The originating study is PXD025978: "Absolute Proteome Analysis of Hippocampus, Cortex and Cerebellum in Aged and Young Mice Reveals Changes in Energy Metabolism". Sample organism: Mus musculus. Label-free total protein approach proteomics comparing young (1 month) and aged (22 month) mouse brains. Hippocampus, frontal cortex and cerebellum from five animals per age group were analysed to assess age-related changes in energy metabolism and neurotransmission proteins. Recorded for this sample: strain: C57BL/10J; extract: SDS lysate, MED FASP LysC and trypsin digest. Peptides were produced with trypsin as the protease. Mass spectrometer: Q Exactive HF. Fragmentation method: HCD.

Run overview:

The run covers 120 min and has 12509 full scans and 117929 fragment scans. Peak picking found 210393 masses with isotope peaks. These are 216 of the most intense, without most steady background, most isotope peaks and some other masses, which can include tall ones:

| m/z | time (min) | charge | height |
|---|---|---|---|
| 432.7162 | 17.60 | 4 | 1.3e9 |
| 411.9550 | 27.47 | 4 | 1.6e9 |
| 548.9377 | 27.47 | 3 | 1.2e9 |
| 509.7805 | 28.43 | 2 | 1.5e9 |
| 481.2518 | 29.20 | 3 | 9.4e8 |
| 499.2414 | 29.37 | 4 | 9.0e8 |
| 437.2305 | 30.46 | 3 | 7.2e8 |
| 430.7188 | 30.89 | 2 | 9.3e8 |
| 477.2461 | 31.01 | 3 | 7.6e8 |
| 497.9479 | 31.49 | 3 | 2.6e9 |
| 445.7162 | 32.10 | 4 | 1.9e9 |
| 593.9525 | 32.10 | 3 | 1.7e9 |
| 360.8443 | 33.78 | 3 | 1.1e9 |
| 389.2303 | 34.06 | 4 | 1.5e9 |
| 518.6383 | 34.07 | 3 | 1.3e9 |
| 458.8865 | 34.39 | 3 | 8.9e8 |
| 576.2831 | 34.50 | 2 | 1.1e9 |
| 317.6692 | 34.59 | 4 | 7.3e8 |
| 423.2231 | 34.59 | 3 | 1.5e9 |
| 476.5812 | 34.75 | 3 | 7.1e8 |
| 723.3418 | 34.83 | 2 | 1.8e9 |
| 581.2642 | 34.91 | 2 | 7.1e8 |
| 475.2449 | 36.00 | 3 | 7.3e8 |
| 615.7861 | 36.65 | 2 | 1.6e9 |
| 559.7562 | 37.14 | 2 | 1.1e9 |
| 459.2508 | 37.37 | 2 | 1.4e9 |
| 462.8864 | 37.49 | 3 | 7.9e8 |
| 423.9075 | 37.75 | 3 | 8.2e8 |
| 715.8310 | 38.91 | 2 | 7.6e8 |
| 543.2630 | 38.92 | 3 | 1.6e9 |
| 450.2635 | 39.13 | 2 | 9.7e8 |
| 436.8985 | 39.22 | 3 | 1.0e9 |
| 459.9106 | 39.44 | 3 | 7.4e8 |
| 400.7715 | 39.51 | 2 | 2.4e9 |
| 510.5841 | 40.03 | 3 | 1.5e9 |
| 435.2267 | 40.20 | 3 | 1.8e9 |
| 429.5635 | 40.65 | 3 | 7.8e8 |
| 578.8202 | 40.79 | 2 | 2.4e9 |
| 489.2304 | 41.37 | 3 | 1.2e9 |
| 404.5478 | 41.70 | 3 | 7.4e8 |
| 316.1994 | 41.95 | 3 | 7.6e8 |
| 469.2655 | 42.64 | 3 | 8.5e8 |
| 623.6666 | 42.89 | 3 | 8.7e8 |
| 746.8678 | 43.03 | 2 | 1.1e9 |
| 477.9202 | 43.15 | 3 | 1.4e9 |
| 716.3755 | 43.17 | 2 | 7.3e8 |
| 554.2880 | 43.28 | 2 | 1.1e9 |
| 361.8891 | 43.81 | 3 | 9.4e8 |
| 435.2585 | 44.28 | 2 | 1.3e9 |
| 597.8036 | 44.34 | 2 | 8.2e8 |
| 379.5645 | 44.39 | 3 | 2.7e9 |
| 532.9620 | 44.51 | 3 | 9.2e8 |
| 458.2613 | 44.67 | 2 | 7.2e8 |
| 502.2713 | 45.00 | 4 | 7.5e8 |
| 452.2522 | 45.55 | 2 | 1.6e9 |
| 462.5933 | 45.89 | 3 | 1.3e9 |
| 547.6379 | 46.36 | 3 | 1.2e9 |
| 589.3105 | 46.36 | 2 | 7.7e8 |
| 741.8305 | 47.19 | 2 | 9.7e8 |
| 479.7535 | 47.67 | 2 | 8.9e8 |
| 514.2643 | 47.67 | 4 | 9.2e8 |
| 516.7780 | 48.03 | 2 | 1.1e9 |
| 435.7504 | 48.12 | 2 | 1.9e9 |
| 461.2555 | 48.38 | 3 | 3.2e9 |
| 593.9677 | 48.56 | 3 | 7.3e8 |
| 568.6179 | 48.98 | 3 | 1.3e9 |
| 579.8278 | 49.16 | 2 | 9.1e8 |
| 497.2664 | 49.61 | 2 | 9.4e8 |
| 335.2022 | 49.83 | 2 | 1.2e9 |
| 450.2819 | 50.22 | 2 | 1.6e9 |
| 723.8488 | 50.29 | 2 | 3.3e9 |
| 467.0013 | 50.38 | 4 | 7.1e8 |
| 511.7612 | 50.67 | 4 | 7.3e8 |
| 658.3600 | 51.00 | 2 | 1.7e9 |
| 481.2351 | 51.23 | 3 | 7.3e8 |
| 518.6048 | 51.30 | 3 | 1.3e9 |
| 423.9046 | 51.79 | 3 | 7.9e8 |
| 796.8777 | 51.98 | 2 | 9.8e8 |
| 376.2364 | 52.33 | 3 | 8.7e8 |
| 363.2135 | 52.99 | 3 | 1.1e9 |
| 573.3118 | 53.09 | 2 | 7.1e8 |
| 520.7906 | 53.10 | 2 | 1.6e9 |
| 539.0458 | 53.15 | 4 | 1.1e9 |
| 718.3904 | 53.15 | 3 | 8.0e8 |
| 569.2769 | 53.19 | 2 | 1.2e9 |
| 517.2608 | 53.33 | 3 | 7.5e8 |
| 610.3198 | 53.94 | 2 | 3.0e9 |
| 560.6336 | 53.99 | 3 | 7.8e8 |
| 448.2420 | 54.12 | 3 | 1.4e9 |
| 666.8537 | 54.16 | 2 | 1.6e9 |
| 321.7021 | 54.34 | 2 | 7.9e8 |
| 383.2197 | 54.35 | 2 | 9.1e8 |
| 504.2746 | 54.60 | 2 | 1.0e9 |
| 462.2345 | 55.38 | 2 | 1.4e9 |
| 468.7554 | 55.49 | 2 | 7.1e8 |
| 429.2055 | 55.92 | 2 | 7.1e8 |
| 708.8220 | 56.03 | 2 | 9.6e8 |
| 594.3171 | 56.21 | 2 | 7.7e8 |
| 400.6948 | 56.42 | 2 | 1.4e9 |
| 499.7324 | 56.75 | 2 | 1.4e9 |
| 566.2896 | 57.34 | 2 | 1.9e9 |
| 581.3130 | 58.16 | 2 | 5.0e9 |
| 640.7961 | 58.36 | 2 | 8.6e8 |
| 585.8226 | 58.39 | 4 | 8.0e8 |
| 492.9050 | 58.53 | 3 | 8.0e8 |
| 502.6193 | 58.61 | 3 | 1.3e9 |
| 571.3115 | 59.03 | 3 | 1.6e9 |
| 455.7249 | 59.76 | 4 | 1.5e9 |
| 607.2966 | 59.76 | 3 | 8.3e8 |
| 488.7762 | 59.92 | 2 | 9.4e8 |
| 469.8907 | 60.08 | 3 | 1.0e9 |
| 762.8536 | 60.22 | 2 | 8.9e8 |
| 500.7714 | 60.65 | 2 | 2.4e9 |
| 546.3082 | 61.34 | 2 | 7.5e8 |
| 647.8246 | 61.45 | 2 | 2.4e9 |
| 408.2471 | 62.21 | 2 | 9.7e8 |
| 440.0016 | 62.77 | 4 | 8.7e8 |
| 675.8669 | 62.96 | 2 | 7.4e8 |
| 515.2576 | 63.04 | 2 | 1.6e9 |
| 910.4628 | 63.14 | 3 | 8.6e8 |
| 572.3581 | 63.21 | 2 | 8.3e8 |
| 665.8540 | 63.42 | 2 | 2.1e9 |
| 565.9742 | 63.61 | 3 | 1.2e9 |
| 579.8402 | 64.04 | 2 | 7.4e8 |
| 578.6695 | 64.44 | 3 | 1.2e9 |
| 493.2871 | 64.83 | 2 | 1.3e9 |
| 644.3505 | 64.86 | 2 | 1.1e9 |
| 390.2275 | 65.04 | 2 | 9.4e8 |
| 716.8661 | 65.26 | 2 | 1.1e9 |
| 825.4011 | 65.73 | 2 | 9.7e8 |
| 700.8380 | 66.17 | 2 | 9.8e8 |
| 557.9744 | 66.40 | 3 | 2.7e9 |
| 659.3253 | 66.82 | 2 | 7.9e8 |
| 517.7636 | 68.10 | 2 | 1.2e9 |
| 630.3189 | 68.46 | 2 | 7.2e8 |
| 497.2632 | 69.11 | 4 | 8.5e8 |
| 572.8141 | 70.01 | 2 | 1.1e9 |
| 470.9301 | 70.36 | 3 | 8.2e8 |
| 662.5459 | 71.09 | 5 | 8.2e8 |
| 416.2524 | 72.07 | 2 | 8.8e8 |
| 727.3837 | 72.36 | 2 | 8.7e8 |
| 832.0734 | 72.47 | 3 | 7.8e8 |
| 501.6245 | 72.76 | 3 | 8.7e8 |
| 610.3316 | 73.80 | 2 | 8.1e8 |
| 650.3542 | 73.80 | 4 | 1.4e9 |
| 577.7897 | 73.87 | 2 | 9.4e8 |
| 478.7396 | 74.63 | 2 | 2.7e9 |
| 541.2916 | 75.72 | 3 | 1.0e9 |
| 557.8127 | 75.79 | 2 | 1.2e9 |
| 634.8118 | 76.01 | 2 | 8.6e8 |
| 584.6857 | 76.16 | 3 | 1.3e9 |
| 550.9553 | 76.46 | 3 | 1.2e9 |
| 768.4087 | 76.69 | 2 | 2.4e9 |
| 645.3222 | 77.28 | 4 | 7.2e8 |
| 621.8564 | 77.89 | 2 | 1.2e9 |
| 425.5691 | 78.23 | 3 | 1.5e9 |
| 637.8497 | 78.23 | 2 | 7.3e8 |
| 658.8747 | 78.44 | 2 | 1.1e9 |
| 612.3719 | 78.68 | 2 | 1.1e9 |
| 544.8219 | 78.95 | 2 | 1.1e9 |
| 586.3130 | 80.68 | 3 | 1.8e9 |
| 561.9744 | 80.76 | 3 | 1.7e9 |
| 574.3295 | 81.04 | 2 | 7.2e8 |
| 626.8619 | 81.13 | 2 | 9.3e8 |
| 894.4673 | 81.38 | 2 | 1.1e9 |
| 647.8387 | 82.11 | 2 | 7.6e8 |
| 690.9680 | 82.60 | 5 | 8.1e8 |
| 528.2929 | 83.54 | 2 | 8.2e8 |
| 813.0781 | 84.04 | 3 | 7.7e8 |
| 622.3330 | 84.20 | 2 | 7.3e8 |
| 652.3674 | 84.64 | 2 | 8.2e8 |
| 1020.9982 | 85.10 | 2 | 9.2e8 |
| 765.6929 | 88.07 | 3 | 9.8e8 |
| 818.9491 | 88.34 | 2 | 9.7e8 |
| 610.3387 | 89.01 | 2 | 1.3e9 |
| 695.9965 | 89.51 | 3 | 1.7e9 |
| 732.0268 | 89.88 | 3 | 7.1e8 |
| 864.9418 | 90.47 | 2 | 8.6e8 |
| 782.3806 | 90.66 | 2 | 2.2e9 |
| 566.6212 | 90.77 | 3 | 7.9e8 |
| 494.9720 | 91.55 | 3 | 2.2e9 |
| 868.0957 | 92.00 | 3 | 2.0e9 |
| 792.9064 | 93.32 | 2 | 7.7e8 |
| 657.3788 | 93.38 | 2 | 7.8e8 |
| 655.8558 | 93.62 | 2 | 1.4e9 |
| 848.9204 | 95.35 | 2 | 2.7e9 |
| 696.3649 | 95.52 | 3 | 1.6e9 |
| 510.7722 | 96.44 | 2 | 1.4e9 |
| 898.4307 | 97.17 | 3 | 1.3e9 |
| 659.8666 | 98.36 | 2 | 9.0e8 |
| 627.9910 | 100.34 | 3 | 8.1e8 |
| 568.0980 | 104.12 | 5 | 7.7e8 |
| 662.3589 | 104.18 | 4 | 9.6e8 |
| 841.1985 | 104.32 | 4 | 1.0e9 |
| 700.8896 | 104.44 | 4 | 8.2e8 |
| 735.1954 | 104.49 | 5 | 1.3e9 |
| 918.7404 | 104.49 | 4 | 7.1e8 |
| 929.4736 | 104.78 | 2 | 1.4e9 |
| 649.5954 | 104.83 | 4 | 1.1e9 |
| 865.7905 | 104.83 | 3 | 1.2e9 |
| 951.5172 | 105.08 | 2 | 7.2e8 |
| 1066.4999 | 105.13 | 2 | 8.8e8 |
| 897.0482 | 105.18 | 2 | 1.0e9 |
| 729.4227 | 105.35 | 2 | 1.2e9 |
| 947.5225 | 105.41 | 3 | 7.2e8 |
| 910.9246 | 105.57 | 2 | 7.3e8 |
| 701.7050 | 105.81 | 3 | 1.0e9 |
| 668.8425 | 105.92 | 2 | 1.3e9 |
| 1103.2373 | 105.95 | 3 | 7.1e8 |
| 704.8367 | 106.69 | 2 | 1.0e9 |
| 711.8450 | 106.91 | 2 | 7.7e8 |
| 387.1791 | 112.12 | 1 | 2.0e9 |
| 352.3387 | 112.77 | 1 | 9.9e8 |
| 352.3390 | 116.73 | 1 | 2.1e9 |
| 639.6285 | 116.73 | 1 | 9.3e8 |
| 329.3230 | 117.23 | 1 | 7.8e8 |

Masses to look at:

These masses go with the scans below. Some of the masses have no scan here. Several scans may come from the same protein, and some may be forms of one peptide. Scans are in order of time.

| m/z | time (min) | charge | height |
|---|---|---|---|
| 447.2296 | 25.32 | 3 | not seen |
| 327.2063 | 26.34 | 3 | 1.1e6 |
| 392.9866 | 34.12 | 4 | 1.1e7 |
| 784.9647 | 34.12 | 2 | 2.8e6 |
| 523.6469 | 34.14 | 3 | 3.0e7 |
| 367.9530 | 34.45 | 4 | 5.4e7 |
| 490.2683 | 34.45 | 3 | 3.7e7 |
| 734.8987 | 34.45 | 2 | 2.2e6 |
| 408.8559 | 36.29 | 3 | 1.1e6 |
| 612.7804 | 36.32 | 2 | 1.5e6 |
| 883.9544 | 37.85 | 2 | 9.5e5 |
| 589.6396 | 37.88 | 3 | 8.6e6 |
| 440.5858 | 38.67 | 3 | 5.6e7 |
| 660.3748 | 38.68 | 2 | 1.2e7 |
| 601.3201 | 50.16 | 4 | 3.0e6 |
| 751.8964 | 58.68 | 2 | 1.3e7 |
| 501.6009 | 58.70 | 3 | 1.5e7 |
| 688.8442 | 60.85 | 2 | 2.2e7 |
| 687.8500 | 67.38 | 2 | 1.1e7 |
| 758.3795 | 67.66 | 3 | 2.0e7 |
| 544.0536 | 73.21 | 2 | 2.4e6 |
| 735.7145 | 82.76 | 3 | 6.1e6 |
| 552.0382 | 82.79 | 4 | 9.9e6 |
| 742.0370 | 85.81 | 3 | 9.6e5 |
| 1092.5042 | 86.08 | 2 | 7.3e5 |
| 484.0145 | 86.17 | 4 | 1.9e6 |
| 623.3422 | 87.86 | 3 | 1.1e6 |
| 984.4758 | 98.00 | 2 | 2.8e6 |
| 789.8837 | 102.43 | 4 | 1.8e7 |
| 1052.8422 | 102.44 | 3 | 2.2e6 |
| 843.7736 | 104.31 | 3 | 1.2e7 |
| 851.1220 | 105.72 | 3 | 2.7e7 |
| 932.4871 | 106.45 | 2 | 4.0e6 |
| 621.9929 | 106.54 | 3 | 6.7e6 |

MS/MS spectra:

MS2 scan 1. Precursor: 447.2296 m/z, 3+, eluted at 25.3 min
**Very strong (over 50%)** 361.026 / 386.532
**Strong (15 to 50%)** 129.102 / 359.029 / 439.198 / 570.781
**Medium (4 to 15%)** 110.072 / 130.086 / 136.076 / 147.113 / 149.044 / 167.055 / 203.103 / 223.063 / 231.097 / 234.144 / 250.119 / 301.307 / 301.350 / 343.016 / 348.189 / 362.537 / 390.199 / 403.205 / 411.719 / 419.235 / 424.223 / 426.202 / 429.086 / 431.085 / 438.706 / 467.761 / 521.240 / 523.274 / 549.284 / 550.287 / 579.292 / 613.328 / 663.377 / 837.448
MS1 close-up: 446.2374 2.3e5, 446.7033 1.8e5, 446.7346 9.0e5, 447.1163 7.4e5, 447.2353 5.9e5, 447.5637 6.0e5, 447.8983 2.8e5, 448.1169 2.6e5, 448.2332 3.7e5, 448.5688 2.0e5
Interpretation: NYQPPAHGTLNK (confidence 90%)
Source protein: Apoptosis-stimulating of p53 protein 1 (Ppp1r13b, Q62415)
Matched peaks:
110.072: imm. H
129.102: y1-H2O
130.086: y1-NH3
136.076: imm. Y
147.113: y1
250.119: a2
419.235: y8 2+
467.761: y9 2+
523.274: y10-NH3 2+
613.328: y11 2+
837.448: y8

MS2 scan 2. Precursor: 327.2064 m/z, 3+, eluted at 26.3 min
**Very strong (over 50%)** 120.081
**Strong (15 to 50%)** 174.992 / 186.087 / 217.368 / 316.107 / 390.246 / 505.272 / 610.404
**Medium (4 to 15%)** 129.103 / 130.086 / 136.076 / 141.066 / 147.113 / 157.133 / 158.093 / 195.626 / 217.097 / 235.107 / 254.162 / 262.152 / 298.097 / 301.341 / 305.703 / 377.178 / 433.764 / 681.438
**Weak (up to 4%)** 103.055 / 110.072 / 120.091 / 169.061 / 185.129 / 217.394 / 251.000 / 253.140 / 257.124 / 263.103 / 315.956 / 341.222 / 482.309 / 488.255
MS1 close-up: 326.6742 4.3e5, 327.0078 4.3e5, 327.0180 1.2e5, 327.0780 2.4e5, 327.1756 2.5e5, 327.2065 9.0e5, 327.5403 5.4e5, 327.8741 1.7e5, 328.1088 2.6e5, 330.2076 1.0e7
Interpretation: LANAPRPLK (confidence 99%)
Source protein: Apoptosis-stimulating of p53 protein 1 (Ppp1r13b, Q62415)
Matched peaks:
129.103: y1-H2O
130.086: y1-NH3
147.113: y1
157.133: a2
185.129: b2
305.703: y5 2+
341.222: y6 2+
433.764: y8 2+
610.404: y5
681.438: y6

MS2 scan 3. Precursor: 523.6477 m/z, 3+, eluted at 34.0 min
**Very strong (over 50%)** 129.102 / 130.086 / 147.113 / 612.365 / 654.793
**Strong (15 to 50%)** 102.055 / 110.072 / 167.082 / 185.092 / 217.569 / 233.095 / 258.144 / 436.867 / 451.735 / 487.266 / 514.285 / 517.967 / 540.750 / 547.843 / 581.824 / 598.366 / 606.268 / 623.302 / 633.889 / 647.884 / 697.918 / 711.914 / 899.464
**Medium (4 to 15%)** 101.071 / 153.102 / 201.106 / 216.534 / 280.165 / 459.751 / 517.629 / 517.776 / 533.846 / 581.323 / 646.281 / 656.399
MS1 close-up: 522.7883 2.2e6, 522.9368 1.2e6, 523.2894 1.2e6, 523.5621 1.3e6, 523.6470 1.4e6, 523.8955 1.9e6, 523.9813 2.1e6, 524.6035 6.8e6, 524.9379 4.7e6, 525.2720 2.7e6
Interpretation: GIRRIVAVTGAEAQK (confidence 90%)
Source protein: Alanine--tRNA ligase, cytoplasmic (Aars1, Q8BGQ7)
Matched peaks:
101.071: imm. Q
102.055: imm. E
129.102: y1-H2O
130.086: y1-NH3
147.113: y1
153.102: b2-H2O
258.144: y2-NH3
487.266: y10 2+
517.967: p-NH3 3+
547.843: b11 2+
612.365: b12 2+
647.884: b13 2+
711.914: b14 2+

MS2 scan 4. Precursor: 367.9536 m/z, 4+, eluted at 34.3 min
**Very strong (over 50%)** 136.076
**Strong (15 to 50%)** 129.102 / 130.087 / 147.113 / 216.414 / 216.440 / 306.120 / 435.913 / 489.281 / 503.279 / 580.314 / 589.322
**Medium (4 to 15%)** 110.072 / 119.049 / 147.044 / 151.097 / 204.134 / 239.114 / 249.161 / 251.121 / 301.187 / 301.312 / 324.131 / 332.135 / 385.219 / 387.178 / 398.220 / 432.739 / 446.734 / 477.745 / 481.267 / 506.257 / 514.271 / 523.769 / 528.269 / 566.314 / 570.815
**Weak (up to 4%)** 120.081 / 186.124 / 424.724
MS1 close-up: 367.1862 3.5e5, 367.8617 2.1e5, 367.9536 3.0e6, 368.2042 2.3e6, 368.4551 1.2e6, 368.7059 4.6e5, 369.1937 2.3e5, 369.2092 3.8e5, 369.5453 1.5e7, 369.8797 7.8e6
Interpretation: YLRDYSRTIPGK (confidence 99%)
Source protein: T-complex protein 1 subunit eta (Cct7, P80313)
Matched peaks:
129.102: y1-H2O
130.087: y1-NH3
136.076: imm. Y
147.113: y1
151.097: y3 2+
186.124: y2-H2O
204.134: y2
249.161: a2
301.187: y3
385.219: internal LRD
398.220: y10 3+
435.913: y11 3+
477.745: b7 2+
528.269: b8 2+

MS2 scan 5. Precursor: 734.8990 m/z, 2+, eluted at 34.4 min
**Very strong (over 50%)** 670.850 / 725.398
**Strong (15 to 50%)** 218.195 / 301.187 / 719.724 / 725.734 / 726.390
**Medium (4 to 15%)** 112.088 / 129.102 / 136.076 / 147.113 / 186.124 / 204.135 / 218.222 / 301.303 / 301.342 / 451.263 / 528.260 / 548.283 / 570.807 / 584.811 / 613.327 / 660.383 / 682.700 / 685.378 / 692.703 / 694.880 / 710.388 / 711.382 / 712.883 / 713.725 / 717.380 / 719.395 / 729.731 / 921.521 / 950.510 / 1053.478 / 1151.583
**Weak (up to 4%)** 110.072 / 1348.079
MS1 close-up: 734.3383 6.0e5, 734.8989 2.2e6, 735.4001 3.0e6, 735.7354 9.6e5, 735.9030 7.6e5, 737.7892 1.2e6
The same neutral mass as scan 4, at another charge and at about the same time. The peaks in common include that scan's y1, y2 and y3.
Interpretation: YLRDYSRTIPGK (confidence 90%)
Source protein: T-complex protein 1 subunit eta (Cct7, P80313)
Matched peaks:
112.088: imm. R-NH3
129.102: y1-H2O
136.076: imm. Y
147.113: y1
186.124: y2-H2O
204.135: y2
301.187: y3
548.283: b4
584.811: b9 2+
726.390: p-NH3 2+
921.521: y8
1151.583: b9-NH3

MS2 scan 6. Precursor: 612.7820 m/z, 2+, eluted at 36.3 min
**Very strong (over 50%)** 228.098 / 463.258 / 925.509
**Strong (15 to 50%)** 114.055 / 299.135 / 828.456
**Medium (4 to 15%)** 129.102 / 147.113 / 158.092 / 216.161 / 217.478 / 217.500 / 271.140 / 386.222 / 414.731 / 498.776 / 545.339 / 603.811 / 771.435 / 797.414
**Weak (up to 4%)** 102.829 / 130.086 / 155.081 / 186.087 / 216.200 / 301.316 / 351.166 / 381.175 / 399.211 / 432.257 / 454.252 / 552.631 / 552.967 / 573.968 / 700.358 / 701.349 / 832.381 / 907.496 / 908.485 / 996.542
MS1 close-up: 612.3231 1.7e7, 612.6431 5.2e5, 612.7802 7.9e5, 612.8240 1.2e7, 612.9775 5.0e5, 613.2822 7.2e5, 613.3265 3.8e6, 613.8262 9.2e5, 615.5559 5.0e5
Interpretation: RNMEVAMMDK (confidence 90%)
Source protein: Apoptosis-stimulating of p53 protein 1 (Ppp1r13b, Q62415)
Matched peaks:
129.102: y1-H2O
130.086: y1-NH3
147.113: y1
701.349: b6
832.381: b7

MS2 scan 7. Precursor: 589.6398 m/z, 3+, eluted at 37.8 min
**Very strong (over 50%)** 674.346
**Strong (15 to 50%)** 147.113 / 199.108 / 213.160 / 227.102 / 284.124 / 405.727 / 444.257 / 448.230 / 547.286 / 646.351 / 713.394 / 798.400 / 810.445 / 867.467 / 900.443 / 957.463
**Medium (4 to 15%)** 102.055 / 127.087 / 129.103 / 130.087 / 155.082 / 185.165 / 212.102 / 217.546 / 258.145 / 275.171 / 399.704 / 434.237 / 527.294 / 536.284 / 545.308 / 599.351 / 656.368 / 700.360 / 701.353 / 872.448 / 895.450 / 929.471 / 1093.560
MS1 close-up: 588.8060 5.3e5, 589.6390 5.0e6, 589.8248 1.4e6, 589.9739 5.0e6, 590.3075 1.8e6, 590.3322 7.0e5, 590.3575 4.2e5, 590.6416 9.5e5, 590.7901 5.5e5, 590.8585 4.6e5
Interpretation: RSSITEPEGPGGPNIQK (confidence 99%)
Source protein: Apoptosis-stimulating of p53 protein 1 (Ppp1r13b, Q62415)
Matched peaks:
102.055: imm. E
127.087: internal GP-CO
129.103: y1-H2O
130.087: y1-NH3
147.113: y1
155.082: internal GP
199.108: internal EP-CO
212.102: internal PN
227.102: internal EP
258.145: y2-NH3
275.171: y2
284.124: internal PEG
405.727: y8 2+
434.237: y9 2+
444.257: b4
527.294: b5-H2O
536.284: internal PGGPNI
545.308: b5
547.286: y11 2+
599.351: y5
646.351: a6
656.368: y6
674.346: b6
713.394: y7
810.445: y8
867.467: y9
872.448: a8
900.443: b8
929.471: a9
957.463: b9
1093.560: y11

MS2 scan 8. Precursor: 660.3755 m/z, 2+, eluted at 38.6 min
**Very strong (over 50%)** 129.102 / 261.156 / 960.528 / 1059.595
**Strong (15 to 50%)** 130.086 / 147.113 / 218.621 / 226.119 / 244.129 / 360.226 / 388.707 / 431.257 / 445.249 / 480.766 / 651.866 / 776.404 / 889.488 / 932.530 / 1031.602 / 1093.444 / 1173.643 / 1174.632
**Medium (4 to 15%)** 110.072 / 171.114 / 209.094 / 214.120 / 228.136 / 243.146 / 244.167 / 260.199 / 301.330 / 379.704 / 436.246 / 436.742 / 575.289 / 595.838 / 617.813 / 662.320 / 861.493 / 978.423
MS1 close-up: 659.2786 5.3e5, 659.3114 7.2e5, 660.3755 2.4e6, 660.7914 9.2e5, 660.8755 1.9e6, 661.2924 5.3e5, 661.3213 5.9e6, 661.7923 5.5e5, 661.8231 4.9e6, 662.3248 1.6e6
Interpretation: AFRTATQLAVNK (confidence 90%)
Source protein: T-complex protein 1 subunit eta (Cct7, P80313)
Matched peaks:
129.102: y1-H2O
130.086: y1-NH3
147.113: y1
171.114: internal AV
214.120: internal VN
243.146: y2-H2O
244.129: y2-NH3
261.156: y2
360.226: y3
379.704: b7-H2O 2+
388.707: b7 2+
431.257: y4
436.246: b8-H2O 2+
445.249: b8 2+
480.766: b9 2+
651.866: p-NH3 2+
776.404: b7
861.493: a8
889.488: b8
932.530: a9
960.528: b9
1031.602: a10
1059.595: b10
1173.643: b11

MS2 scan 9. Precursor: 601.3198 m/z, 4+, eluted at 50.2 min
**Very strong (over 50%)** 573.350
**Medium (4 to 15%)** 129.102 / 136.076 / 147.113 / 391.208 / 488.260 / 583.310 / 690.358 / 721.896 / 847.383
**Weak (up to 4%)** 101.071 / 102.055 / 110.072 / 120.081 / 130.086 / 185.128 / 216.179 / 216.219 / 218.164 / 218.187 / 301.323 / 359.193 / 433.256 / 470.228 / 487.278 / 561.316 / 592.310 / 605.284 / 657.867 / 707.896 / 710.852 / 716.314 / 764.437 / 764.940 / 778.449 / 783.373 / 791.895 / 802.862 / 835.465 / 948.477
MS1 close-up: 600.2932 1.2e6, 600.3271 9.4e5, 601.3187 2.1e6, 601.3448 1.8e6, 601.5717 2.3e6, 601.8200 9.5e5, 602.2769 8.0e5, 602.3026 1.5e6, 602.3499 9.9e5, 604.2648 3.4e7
Interpretation: RLYQELQIRNQLNQEQNSK (confidence 99%)
Source protein: Apoptosis-stimulating of p53 protein 1 (Ppp1r13b, Q62415)
Matched peaks:
101.071: imm. Q
102.055: imm. E
129.102: y1-H2O
130.086: y1-NH3
136.076: imm. Y
147.113: y1
433.256: b3
561.316: b4
605.284: y5
657.867: b10 2+
690.358: b5
716.314: y6-NH3
721.896: b11 2+
778.449: b12 2+
791.895: y13-NH3 2+
835.465: b13 2+
847.383: y7

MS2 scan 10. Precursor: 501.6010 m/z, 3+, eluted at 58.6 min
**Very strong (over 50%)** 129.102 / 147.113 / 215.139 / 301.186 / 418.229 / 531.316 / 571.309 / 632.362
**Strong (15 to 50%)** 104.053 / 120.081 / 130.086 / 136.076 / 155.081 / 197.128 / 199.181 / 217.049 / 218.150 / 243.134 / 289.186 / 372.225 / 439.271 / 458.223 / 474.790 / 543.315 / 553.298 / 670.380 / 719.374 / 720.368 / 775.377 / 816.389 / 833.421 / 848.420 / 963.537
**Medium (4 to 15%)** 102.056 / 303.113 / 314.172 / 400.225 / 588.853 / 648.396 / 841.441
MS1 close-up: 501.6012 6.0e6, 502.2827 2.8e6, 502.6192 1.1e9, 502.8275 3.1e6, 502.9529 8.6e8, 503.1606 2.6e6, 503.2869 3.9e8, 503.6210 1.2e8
Interpretation: KAEEIVNGMIEAAK (confidence 99%)
Source protein: Alanine--tRNA ligase, cytoplasmic (Aars1, Q8BGQ7)
Matched peaks:
102.056: imm. E
104.053: imm. M
129.102: y1-H2O
130.086: y1-NH3
147.113: y1
215.139: internal EI-CO
218.150: y2
243.134: internal EI
289.186: y3
301.186: a3
303.113: internal NGM
314.172: internal IEA
400.225: y4-H2O
418.229: y4
458.223: b4
531.316: y5
543.315: a5
553.298: b5-H2O
571.309: b5
670.380: b6
719.374: y7
816.389: y8-NH3
833.421: y8
841.441: b8

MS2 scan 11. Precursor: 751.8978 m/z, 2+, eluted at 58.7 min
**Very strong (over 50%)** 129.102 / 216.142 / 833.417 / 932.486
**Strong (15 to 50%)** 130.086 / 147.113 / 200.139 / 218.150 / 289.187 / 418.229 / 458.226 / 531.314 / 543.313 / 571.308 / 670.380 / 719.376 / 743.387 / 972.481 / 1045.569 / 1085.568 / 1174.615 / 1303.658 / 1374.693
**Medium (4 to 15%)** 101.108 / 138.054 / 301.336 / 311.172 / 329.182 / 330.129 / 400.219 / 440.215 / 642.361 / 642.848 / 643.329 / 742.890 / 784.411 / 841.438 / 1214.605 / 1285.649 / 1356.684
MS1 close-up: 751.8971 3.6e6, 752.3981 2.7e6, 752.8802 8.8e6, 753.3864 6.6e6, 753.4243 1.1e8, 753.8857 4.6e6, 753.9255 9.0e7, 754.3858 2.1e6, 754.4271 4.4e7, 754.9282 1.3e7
Same neutral mass as scan 10, in a different charge state and at about the same time. Recurring here: scan 10's b8, y1, y2, y3, y4, y5, y7 and y8.
Interpretation: KAEEIVNGMIEAAK (confidence 99%)
Source protein: Alanine--tRNA ligase, cytoplasmic (Aars1, Q8BGQ7)
Matched peaks:
101.108: a1
129.102: y1-H2O
130.086: y1-NH3
147.113: y1
200.139: b2
218.150: y2
289.187: y3
311.172: b3-H2O
329.182: b3
330.129: internal AEE
400.219: y4-H2O
418.229: y4
440.215: b4-H2O
458.226: b4
531.314: y5
543.313: a5
571.308: b5
643.329: b12 2+
670.380: b6
719.376: y7
742.890: p-H2O 2+
743.387: p-NH3 2+
833.417: y8
841.438: b8
932.486: y9
972.481: b9
1045.569: y10
1085.568: b10
1174.615: y11
1214.605: b11
1285.649: b12
1303.658: y12
1356.684: b13
1374.693: y13

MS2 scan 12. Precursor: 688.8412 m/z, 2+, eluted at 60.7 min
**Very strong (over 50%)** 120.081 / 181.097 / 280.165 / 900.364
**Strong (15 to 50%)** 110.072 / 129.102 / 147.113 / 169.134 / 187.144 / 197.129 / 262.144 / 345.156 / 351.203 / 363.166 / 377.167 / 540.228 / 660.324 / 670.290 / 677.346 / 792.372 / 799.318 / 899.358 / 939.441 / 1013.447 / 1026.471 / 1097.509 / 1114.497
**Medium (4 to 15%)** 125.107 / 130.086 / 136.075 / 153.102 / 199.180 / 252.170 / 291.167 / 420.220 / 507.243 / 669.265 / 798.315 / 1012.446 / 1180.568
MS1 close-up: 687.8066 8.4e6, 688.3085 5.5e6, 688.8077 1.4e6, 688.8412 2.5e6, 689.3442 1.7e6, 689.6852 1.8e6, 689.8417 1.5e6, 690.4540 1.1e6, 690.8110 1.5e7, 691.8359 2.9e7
Interpretation: PVYTQDCPLAAAK (confidence 30%); or VPFRSELGDGGDK (confidence 10%)
The evidence is split between these peptides.
Source protein: Alanine--tRNA ligase, cytoplasmic (Aars1, Q8BGQ7), if the peptide is right
Matched peaks (best match):
129.102: y1-H2O
130.086: y1-NH3
136.075: imm. Y
147.113: y1
169.134: a2
197.129: b2
1180.568: y11

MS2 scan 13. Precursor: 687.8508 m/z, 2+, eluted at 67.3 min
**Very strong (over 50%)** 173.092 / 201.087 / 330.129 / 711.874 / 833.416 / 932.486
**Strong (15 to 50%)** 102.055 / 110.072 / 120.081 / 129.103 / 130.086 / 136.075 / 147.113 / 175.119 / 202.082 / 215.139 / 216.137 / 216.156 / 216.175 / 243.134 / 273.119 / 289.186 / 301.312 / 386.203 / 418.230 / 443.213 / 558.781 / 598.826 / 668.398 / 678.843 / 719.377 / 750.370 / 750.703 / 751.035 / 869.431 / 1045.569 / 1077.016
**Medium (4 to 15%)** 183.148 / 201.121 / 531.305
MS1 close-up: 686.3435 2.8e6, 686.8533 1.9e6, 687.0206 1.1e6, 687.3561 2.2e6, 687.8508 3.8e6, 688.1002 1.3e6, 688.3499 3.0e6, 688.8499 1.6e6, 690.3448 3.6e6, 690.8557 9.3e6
Relative to scan 11, the neutral mass is about 128.09 Da lighter. Shared peaks include that scan's y1, y3, y4, y7, y8, y9 and y10. Shifted by that mass: scan 11's b3 to 201.087 (b2 here), b4 to 330.129 (b3 here), b5 to 443.213 (b4 here).
Interpretation: AEEIVNGMIEAAK (confidence 99%)
Source protein: Alanine--tRNA ligase, cytoplasmic (Aars1, Q8BGQ7)
Matched peaks:
102.055: imm. E
129.103: y1-H2O
130.086: y1-NH3
147.113: y1
173.092: a2
201.087: b2
201.121: y2-NH3
215.139: internal EI-CO
243.134: internal EI
289.186: y3
330.129: b3
418.230: y4
443.213: b4
678.843: p-H2O 2+
719.377: y7
833.416: y8
932.486: y9
1045.569: y10

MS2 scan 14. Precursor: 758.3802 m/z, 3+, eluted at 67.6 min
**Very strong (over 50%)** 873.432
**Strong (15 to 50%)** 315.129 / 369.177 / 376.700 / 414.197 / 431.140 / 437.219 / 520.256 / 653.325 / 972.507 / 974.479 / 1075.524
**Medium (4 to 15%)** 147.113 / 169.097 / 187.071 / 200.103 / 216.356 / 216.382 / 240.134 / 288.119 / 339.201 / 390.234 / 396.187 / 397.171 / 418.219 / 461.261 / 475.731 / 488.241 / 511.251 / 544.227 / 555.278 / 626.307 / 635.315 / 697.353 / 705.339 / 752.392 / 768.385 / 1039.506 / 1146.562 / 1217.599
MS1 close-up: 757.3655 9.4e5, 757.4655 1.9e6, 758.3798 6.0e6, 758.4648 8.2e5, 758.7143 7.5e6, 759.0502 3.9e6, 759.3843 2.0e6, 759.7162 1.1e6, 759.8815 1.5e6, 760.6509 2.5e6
Interpretation: RDQSFTTWLVAM[Oxidation]NTTTKEK (confidence 40%)
Source protein: Protein FAM78B (Fam78b, Q8BQN5), if the peptide is right
Matched peaks:
147.113: y1
475.731: y8-H2O 2+
511.251: y9-H2O 2+
520.256: y9 2+
653.325: b11 2+
1039.506: y9
1217.599: b10-NH3

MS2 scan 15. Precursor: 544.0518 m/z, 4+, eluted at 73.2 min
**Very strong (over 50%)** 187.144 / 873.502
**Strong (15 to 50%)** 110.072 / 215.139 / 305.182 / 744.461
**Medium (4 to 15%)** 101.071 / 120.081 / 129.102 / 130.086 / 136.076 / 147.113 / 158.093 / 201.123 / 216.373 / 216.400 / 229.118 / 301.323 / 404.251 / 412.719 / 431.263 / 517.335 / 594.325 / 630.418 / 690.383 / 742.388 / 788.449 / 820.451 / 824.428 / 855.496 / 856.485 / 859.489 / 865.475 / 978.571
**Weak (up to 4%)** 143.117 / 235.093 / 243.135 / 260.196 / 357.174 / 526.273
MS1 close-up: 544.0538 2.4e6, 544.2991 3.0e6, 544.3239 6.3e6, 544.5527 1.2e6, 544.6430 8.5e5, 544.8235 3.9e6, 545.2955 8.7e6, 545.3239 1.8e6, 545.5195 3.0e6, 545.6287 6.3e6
Interpretation: NAQVRGGYVLHIGTIYGNLK (confidence 90%)
Source protein: Alanine--tRNA ligase, cytoplasmic (Aars1, Q8BGQ7)
Matched peaks:
101.071: imm. Q
110.072: imm. H
129.102: y1-H2O
130.086: y1-NH3
136.076: imm. Y
147.113: y1
158.093: a2
260.196: y2
431.263: y4
594.325: y5
690.383: y6-NH3
865.475: y8
978.571: y9

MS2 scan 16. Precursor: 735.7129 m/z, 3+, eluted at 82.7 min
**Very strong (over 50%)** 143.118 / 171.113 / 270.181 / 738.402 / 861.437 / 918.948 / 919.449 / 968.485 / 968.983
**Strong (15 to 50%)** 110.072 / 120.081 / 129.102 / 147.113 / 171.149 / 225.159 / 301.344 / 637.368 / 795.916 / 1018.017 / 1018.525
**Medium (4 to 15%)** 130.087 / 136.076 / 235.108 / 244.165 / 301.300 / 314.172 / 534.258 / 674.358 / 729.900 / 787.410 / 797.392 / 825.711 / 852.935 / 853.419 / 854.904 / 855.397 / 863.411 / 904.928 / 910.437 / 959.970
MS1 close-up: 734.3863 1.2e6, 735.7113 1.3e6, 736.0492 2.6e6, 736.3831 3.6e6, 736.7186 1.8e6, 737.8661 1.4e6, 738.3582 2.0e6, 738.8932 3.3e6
Interpretation: GLVVDMN[Deamidated]GFEEERRLAQLK (confidence 90%)
Source protein: Alanine--tRNA ligase, cytoplasmic (Aars1, Q8BGQ7)
Matched peaks:
120.081: imm. F
129.102: y1-H2O
130.087: y1-NH3
143.118: a2
147.113: y1
171.113: b2
270.181: b3
314.172: internal VVD
738.402: y12 2+
787.410: y13-NH3 2+
795.916: y13 2+
861.437: y14 2+
910.437: y15-NH3 2+
918.948: y15 2+
919.449: y15 2+ 13C
959.970: y16-NH3 2+
968.485: y16 2+
968.983: y16 2+ 13C
1018.017: y17 2+
1018.525: y17 2+ 13C

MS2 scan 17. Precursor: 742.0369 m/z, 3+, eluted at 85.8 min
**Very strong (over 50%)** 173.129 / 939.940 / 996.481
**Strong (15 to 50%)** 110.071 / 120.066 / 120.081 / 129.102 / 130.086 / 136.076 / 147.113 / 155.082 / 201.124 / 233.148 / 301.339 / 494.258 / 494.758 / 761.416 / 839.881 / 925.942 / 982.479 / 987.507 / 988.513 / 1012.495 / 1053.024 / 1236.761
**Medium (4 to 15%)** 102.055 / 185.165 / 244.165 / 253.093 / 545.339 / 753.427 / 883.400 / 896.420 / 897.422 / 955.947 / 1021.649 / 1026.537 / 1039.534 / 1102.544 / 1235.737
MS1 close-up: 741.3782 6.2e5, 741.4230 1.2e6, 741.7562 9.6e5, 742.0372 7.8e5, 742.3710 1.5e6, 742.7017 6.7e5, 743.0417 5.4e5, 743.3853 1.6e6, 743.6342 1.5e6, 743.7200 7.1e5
Interpretation: SIINSMSESRDREEMLIIT (confidence 90%)
Source protein: Intraflagellar transport protein 22 homolog (Ift22, Q9DAI2)
Matched peaks:
102.055: y1-H2O
120.066: y1
173.129: a2
201.124: b2
233.148: y2
494.258: y8-NH3 2+
883.400: b15 2+
939.940: b16 2+
955.947: y16 2+
996.481: b17 2+
1012.495: y17 2+
1053.024: b18 2+
1102.544: y9-NH3
Likely interfering peptide: AALNAVRLLVVDPETDERLK (3+, m/z 741.42): y1 147.113, y4 545.339, y6 761.416, y8 987.507, b10 1021.649

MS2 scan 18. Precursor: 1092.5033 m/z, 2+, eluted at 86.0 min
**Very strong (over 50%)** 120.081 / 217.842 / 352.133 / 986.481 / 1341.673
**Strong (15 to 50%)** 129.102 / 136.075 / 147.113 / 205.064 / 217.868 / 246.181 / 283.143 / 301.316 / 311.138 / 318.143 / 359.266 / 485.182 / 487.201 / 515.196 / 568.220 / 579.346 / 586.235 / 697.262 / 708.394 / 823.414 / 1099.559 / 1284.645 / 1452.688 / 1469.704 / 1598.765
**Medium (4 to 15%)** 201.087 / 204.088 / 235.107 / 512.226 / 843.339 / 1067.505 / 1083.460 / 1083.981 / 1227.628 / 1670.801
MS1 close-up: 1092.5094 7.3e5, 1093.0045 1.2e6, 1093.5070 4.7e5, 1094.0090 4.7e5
Interpretation: TCFYAEQGGQIYDEGYLVK (confidence 99%)
Source protein: Alanine--tRNA ligase, cytoplasmic (Aars1, Q8BGQ7)
Matched peaks:
120.081: imm. F
129.102: y1-H2O
136.075: imm. Y
147.113: y1
201.087: internal AE
205.064: b2
235.107: internal YA
246.181: y2
283.143: internal FY-CO
311.138: internal FY
352.133: b3
359.266: y3
485.182: internal CFYA
487.201: a4
515.196: b4
568.220: b5-H2O
579.346: y5
586.235: b5
697.262: b6-H2O
708.394: y6
823.414: y7
843.339: b7
986.481: y8
1083.981: p-NH3 2+
1099.559: y9
1227.628: y10
1284.645: y11
1341.673: y12
1452.688: y13-NH3
1598.765: y14

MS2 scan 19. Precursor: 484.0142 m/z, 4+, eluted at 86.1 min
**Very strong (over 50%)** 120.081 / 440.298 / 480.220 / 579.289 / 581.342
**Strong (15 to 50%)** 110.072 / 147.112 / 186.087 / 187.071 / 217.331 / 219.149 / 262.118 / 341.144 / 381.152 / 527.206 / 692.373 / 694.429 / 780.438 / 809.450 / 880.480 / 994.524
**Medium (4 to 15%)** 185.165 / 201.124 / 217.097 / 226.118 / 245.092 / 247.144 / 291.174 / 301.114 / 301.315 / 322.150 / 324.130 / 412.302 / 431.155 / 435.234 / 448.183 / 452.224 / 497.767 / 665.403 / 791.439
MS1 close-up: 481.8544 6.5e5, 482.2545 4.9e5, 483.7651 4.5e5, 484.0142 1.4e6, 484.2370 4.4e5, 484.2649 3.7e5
Interpretation: DAHGVVIVFNADIPSHLK with an M+1 precursor (confidence 99%)
Source protein: Intraflagellar transport protein 22 homolog (Ift22, Q9DAI2)
Matched peaks:
110.072: imm. H
120.081: imm. F
147.112: y1
186.087: internal NA
187.071: b2
219.149: internal VF-CO
247.144: internal VF
262.118: internal FN
291.174: y5 2+
301.114: internal NAD
322.150: internal PSH
324.130: b3
381.152: b4
435.234: internal IPSH
448.183: internal FNAD
452.224: a5
480.220: b5
497.767: y9 2+
579.289: b6
581.342: y5
692.373: b7
694.429: y6
791.439: b8
809.450: y7
880.480: y8
994.524: y9

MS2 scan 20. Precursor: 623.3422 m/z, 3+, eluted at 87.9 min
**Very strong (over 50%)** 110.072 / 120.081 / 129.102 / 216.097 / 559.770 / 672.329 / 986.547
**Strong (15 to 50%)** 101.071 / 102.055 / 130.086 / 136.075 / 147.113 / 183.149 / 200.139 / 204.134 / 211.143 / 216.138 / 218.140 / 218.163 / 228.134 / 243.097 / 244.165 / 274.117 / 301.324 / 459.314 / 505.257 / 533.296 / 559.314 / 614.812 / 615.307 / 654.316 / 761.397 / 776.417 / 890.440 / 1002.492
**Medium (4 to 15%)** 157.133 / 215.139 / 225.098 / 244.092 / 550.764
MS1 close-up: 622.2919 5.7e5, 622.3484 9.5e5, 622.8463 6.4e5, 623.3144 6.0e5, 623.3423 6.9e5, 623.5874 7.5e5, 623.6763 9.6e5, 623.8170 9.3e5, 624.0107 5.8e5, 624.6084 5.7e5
Interpretation: QGAISSQPLPLSALGATEK (confidence 90%)
Source protein: Apoptosis-stimulating of p53 protein 1 (Ppp1r13b, Q62415)
Matched peaks:
101.071: a1
102.055: imm. E
129.102: y1-H2O
130.086: y1-NH3
147.113: y1
505.257: y5
654.316: b7-H2O
672.329: b7
776.417: y8
986.547: y10

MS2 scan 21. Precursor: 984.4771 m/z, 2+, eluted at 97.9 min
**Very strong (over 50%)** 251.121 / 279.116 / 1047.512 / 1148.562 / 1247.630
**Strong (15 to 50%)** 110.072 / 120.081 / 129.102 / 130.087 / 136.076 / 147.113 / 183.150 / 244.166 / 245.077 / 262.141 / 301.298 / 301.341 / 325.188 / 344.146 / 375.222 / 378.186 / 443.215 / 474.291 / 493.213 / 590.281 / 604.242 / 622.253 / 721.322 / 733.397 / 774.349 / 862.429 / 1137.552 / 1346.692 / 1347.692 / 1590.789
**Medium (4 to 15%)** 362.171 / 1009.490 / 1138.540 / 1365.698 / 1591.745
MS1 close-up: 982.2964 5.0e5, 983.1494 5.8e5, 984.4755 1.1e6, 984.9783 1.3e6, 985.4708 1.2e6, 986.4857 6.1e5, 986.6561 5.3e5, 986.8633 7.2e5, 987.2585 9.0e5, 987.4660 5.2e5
Interpretation: MFVDEVVTGQECGVVLDK (confidence 99%)
Source protein: Alanine--tRNA ligase, cytoplasmic (Aars1, Q8BGQ7)
Matched peaks:
120.081: imm. F
129.102: y1-H2O
130.087: y1-NH3
147.113: y1
245.077: internal DE
251.121: a2
262.141: y2
279.116: b2
344.146: internal VDE
362.171: internal FVD
375.222: y3
378.186: b3
443.215: internal VDEV
474.291: y4
493.213: b4
604.242: b5-H2O
622.253: b5
721.322: b6
733.397: y7
862.429: y8
1047.512: y10
1148.562: y11
1247.630: y12
1346.692: y13
1347.692: y13 13C
1590.789: y15

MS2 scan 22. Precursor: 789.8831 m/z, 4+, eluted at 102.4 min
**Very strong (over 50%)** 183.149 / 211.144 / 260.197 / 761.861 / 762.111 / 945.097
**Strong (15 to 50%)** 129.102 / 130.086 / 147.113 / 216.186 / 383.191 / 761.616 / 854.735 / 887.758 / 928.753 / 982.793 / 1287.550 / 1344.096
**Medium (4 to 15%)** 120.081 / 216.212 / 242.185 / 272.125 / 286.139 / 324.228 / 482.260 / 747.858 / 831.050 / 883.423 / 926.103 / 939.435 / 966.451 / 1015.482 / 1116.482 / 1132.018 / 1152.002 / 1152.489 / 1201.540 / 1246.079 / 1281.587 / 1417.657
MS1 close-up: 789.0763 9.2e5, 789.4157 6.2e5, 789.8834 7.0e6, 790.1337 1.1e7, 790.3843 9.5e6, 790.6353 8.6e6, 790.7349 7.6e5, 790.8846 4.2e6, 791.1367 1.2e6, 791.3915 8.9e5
Interpretation: LPIGDVATQYFADRDMFCAGRVPEEDLK (confidence 90%)
Source protein: T-complex protein 1 subunit eta (Cct7, P80313)
Matched peaks:
120.081: imm. F
129.102: y1-H2O
130.086: y1-NH3
147.113: y1
183.149: a2
211.144: b2
242.185: y2-H2O
260.197: y2
272.125: internal GDV
286.139: internal IGD
324.228: b3
383.191: internal PIGD
482.260: internal PIGDV
747.858: y13 2+
761.616: y27 4+
761.861: y27 4+ 13C
762.111: y27 4+ 13C2
831.050: y21 3+
854.735: y22 3+
883.423: y15 2+
887.758: y23 3+
926.103: y24 3+
945.097: y25 3+
966.451: b26 3+
982.793: y26 3+
1246.079: y21 2+
1281.587: y22 2+

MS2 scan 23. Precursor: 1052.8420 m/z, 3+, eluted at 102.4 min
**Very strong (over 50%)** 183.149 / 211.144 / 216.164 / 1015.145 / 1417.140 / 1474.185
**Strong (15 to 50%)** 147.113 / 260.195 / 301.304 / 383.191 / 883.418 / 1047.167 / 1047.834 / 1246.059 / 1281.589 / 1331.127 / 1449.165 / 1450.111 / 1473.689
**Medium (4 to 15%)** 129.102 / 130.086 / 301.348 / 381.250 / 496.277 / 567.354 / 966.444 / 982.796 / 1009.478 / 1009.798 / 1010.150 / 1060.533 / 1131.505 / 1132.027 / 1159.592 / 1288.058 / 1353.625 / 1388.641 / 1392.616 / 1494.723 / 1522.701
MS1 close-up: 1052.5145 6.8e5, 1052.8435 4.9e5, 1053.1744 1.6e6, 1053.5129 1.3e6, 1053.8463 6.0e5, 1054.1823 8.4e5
The same neutral mass as scan 22, in a different charge state and at about the same time. Recurring here: scan 22's b2, y1, y2, y15 2+, y21 2+, y22 2+ and y26 3+.
Interpretation: LPIGDVATQYFADRDMFCAGRVPEEDLK (confidence 90%)
Source protein: T-complex protein 1 subunit eta (Cct7, P80313)
Matched peaks:
129.102: y1-H2O
130.086: y1-NH3
147.113: y1
183.149: a2
211.144: b2
260.195: y2
381.250: b4
383.191: internal PIGD
496.277: b5
883.418: y15 2+
982.796: y26 3+
1015.145: y27 3+
1047.167: p-NH3 3+
1131.505: y19 2+
1246.059: y21 2+
1281.589: y22 2+
1331.127: y23 2+
1388.641: y24 2+
1417.140: y25 2+
1449.165: b26 2+
1473.689: y26 2+
1474.185: y26 2+ 13C
1494.723: y13

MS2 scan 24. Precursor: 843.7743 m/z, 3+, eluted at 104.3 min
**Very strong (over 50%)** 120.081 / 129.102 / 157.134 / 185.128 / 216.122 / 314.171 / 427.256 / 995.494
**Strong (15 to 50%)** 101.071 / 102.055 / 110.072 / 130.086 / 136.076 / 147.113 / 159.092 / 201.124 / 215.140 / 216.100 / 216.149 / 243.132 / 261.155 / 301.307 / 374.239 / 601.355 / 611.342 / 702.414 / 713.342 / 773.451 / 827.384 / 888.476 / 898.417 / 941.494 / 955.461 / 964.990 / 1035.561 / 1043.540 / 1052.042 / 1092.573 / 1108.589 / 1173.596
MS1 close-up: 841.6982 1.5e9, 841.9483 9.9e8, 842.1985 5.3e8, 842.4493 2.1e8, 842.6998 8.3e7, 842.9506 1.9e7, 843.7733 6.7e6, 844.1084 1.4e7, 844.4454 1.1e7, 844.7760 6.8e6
Interpretation: ALEIIPRQLCDNAGFDATNILNK (confidence 99%)
Source protein: T-complex protein 1 subunit eta (Cct7, P80313)
Matched peaks:
101.071: imm. Q
102.055: imm. E
120.081: imm. F
129.102: y1-H2O
130.086: y1-NH3
147.113: y1
157.134: a2
185.128: b2
215.140: internal LE-CO
216.100: internal TN
243.132: internal LE
261.155: y2
314.171: b3
374.239: y3
427.256: b4
702.414: y6
713.342: internal PRQLCD
773.451: y7
888.476: y8
964.990: b18 2+
995.494: y18 2+
1052.042: y19 2+
1092.573: y10
1108.589: y20 2+

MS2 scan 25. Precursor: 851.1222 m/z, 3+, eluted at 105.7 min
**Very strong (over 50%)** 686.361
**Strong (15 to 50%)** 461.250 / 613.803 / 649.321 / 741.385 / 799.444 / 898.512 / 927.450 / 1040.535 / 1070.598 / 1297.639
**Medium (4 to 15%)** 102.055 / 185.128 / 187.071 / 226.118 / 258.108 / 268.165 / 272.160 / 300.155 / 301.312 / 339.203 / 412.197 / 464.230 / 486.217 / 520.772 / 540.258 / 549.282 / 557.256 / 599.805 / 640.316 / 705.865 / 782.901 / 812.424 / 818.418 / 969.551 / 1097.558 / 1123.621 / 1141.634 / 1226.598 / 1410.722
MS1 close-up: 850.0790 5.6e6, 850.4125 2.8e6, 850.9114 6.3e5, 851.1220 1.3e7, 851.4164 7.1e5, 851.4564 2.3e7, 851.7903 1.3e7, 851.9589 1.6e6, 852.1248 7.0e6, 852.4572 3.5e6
Interpretation: DVQREIADLGEALATAVIPQWQK (confidence 99%)
Source protein: Alanine--tRNA ligase, cytoplasmic (Aars1, Q8BGQ7)
Matched peaks:
102.055: imm. E
185.128: internal IA
187.071: internal AD
226.118: internal PQ
258.108: internal GEA
272.160: internal TAV
300.155: internal IAD
339.203: internal IPQ
412.197: internal PQW
461.250: y3
464.230: b8 2+
520.772: b9 2+
540.258: internal PQWQ
549.282: b10 2+
613.803: b11 2+
640.316: b12-H2O 2+
649.321: b12 2+
686.361: y5
705.865: b13 2+
741.385: b6
782.901: b15-H2O 2+
799.444: y6
812.424: b7
818.418: b16-H2O 2+
898.512: y7
927.450: b8
969.551: y8
1040.535: b9
1070.598: y9
1097.558: b10
1123.621: y10-H2O
1141.634: y10
1226.598: b11
1297.639: b12
1410.722: b13

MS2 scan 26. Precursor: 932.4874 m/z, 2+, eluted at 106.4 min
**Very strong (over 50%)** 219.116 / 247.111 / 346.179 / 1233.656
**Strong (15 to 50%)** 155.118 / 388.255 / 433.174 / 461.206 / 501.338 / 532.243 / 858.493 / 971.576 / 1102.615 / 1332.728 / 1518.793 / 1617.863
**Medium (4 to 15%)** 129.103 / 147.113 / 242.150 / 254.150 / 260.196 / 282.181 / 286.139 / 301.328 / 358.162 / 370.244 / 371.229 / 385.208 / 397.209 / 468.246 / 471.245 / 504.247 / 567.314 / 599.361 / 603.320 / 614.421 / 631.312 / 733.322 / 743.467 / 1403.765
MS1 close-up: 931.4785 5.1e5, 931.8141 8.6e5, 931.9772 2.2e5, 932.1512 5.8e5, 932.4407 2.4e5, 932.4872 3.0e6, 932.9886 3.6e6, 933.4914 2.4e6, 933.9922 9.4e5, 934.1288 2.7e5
Interpretation: M[Oxidation]VVDAVMMLDELLQLK (confidence 99%)
Source protein: T-complex protein 1 subunit eta (Cct7, P80313)
Matched peaks:
129.103: y1-H2O
147.113: y1
219.116: a2
242.150: internal LQ
247.111: b2
260.196: y2
282.181: b3-CH4SO
286.139: internal VDA
346.179: b3
358.162: internal LDE
370.244: y3-H2O
371.229: y3-NH3
385.208: internal VVDA
388.255: y3
397.209: b4-CH4SO
461.206: b4
468.246: b5-CH4SO
471.245: internal LDEL
501.338: y4
504.247: a5
532.243: b5
567.314: b6-CH4SO
603.320: a6
614.421: y5
631.312: b6
743.467: y6
858.493: y7
971.576: y8
1102.615: y9
1233.656: y10
1332.728: y11
1403.765: y12
1518.793: y13
1617.863: y14

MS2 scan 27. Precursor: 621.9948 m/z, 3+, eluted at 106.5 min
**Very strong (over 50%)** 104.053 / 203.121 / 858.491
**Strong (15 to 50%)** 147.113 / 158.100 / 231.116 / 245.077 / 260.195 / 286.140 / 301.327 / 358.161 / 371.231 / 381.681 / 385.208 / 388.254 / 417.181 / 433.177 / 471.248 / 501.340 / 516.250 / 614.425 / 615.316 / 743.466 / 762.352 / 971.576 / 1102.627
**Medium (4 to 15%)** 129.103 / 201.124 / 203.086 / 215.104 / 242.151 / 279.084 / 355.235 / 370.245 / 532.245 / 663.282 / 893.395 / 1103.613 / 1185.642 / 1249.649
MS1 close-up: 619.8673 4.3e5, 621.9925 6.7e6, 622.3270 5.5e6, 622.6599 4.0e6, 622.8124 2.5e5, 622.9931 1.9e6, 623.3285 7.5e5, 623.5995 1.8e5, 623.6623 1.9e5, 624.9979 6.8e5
The same neutral mass as scan 26, in a different charge state and at about the same time. A modification may sit on another residue here, which would move the fragments between the two sites. The peaks in common include scan 26's y2, y3, y4, y5, y6, y7, y8 and y9.
Interpretation: MVVDAVM[Oxidation]MLDELLQLK (confidence 98%)
Source protein: T-complex protein 1 subunit eta (Cct7, P80313)
Matched peaks:
104.053: imm. M
129.103: y1-H2O
147.113: y1
203.121: a2
215.104: internal VD
231.116: b2
242.151: internal LQ
245.077: internal DE
260.195: y2
279.084: internal M[Oxidation]M
286.140: internal VDA
355.235: internal LLQ
358.161: internal LDE
370.245: y3-H2O
371.231: y3-NH3
385.208: internal VVDA
388.254: y3
433.177: internal DAVM[Oxidation]
471.248: internal LDEL
501.340: y4
516.250: b5
614.425: y5
615.316: b6
743.466: y6
762.352: b7
858.491: y7
893.395: b8
971.576: y8
1102.627: y9
1249.649: y10

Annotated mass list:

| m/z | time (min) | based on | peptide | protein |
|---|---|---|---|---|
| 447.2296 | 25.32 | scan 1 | NYQPPAHGTLNK | Ppp1r13b |
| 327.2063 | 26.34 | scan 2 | LANAPRPLK | Ppp1r13b |
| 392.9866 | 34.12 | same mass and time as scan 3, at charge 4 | GIRRIVAVTGAEAQK | Aars1 |
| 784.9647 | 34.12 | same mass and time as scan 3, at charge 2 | GIRRIVAVTGAEAQK | Aars1 |
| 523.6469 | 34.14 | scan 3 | GIRRIVAVTGAEAQK | Aars1 |
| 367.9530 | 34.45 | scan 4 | YLRDYSRTIPGK | Cct7 |
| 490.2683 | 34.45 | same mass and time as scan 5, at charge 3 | YLRDYSRTIPGK | Cct7 |
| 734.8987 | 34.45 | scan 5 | YLRDYSRTIPGK | Cct7 |
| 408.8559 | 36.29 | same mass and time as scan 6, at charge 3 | RNMEVAMMDK | Ppp1r13b |
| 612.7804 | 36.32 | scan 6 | RNMEVAMMDK | Ppp1r13b |
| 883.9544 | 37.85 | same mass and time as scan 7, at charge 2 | RSSITEPEGPGGPNIQK | Ppp1r13b |
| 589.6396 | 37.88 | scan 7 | RSSITEPEGPGGPNIQK | Ppp1r13b |
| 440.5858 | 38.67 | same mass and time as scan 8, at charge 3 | AFRTATQLAVNK | Cct7 |
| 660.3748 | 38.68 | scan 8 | AFRTATQLAVNK | Cct7 |
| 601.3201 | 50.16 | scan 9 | RLYQELQIRNQLNQEQNSK | Ppp1r13b |
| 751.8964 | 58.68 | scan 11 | KAEEIVNGMIEAAK | Aars1 |
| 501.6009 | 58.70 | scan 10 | KAEEIVNGMIEAAK | Aars1 |
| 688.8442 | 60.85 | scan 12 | PVYTQDCPLAAAK (only a guess) | Aars1, if the peptide is right |
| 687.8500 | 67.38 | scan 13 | AEEIVNGMIEAAK | Aars1 |
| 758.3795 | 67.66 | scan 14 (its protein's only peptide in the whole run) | RDQSFTTWLVAM[Oxidation]NTTTKEK (only a guess) | Fam78b, if the peptide is right (rests on one peptide) |
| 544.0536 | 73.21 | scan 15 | NAQVRGGYVLHIGTIYGNLK | Aars1 |
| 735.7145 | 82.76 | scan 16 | GLVVDMN[Deamidated]GFEEERRLAQLK | Aars1 |
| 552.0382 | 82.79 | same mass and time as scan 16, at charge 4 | GLVVDMN[Deamidated]GFEEERRLAQLK | Aars1 |
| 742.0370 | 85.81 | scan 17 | SIINSMSESRDREEMLIIT | Ift22 |
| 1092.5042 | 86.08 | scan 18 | TCFYAEQGGQIYDEGYLVK | Aars1 |
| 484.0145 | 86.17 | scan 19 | DAHGVVIVFNADIPSHLK with an M+1 precursor | Ift22 |
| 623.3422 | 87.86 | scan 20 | QGAISSQPLPLSALGATEK | Ppp1r13b |
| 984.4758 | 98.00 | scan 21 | MFVDEVVTGQECGVVLDK | Aars1 |
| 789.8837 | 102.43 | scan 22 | LPIGDVATQYFADRDMFCAGRVPEEDLK | Cct7 |
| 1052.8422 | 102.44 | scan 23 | LPIGDVATQYFADRDMFCAGRVPEEDLK | Cct7 |
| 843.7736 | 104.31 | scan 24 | ALEIIPRQLCDNAGFDATNILNK | Cct7 |
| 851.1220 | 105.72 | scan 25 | DVQREIADLGEALATAVIPQWQK | Aars1 |
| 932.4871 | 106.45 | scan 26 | M[Oxidation]VVDAVMMLDELLQLK | Cct7 |
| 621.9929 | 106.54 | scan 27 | MVVDAVM[Oxidation]MLDELLQLK | Cct7 |

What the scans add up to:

- Scans 1, 2, 6, 7, 9 and 20: 6 peptides of Apoptosis-stimulating of p53 protein 1 (Ppp1r13b, Q62415). These scans cover residues 270-288, 299-308, 419-437, 590-601, 696-704 and 706-722 of its 1087 residues.
- Scans 3, 10, 11, 13, 15, 16, 18, 21 and 25: 8 peptides of Alanine--tRNA ligase, cytoplasmic (Aars1, Q8BGQ7). These scans cover residues 433-451, 514-550, 565-584, 651-664, 748-762 and 790-812 of its 968 residues. Scan 12 may belong here too.
- Scans 4, 5, 8, 22, 23, 24, 26 and 27: 5 peptides of T-complex protein 1 subunit eta (Cct7, P80313). These scans cover residues 124-135, 178-193, 293-320, 419-430 and 441-463 of its 544 residues.
- Scans 17 and 19: 2 peptides of Intraflagellar transport protein 22 homolog (Ift22, Q9DAI2). These scans cover residues 80-97 and 167-185 of its 185 residues.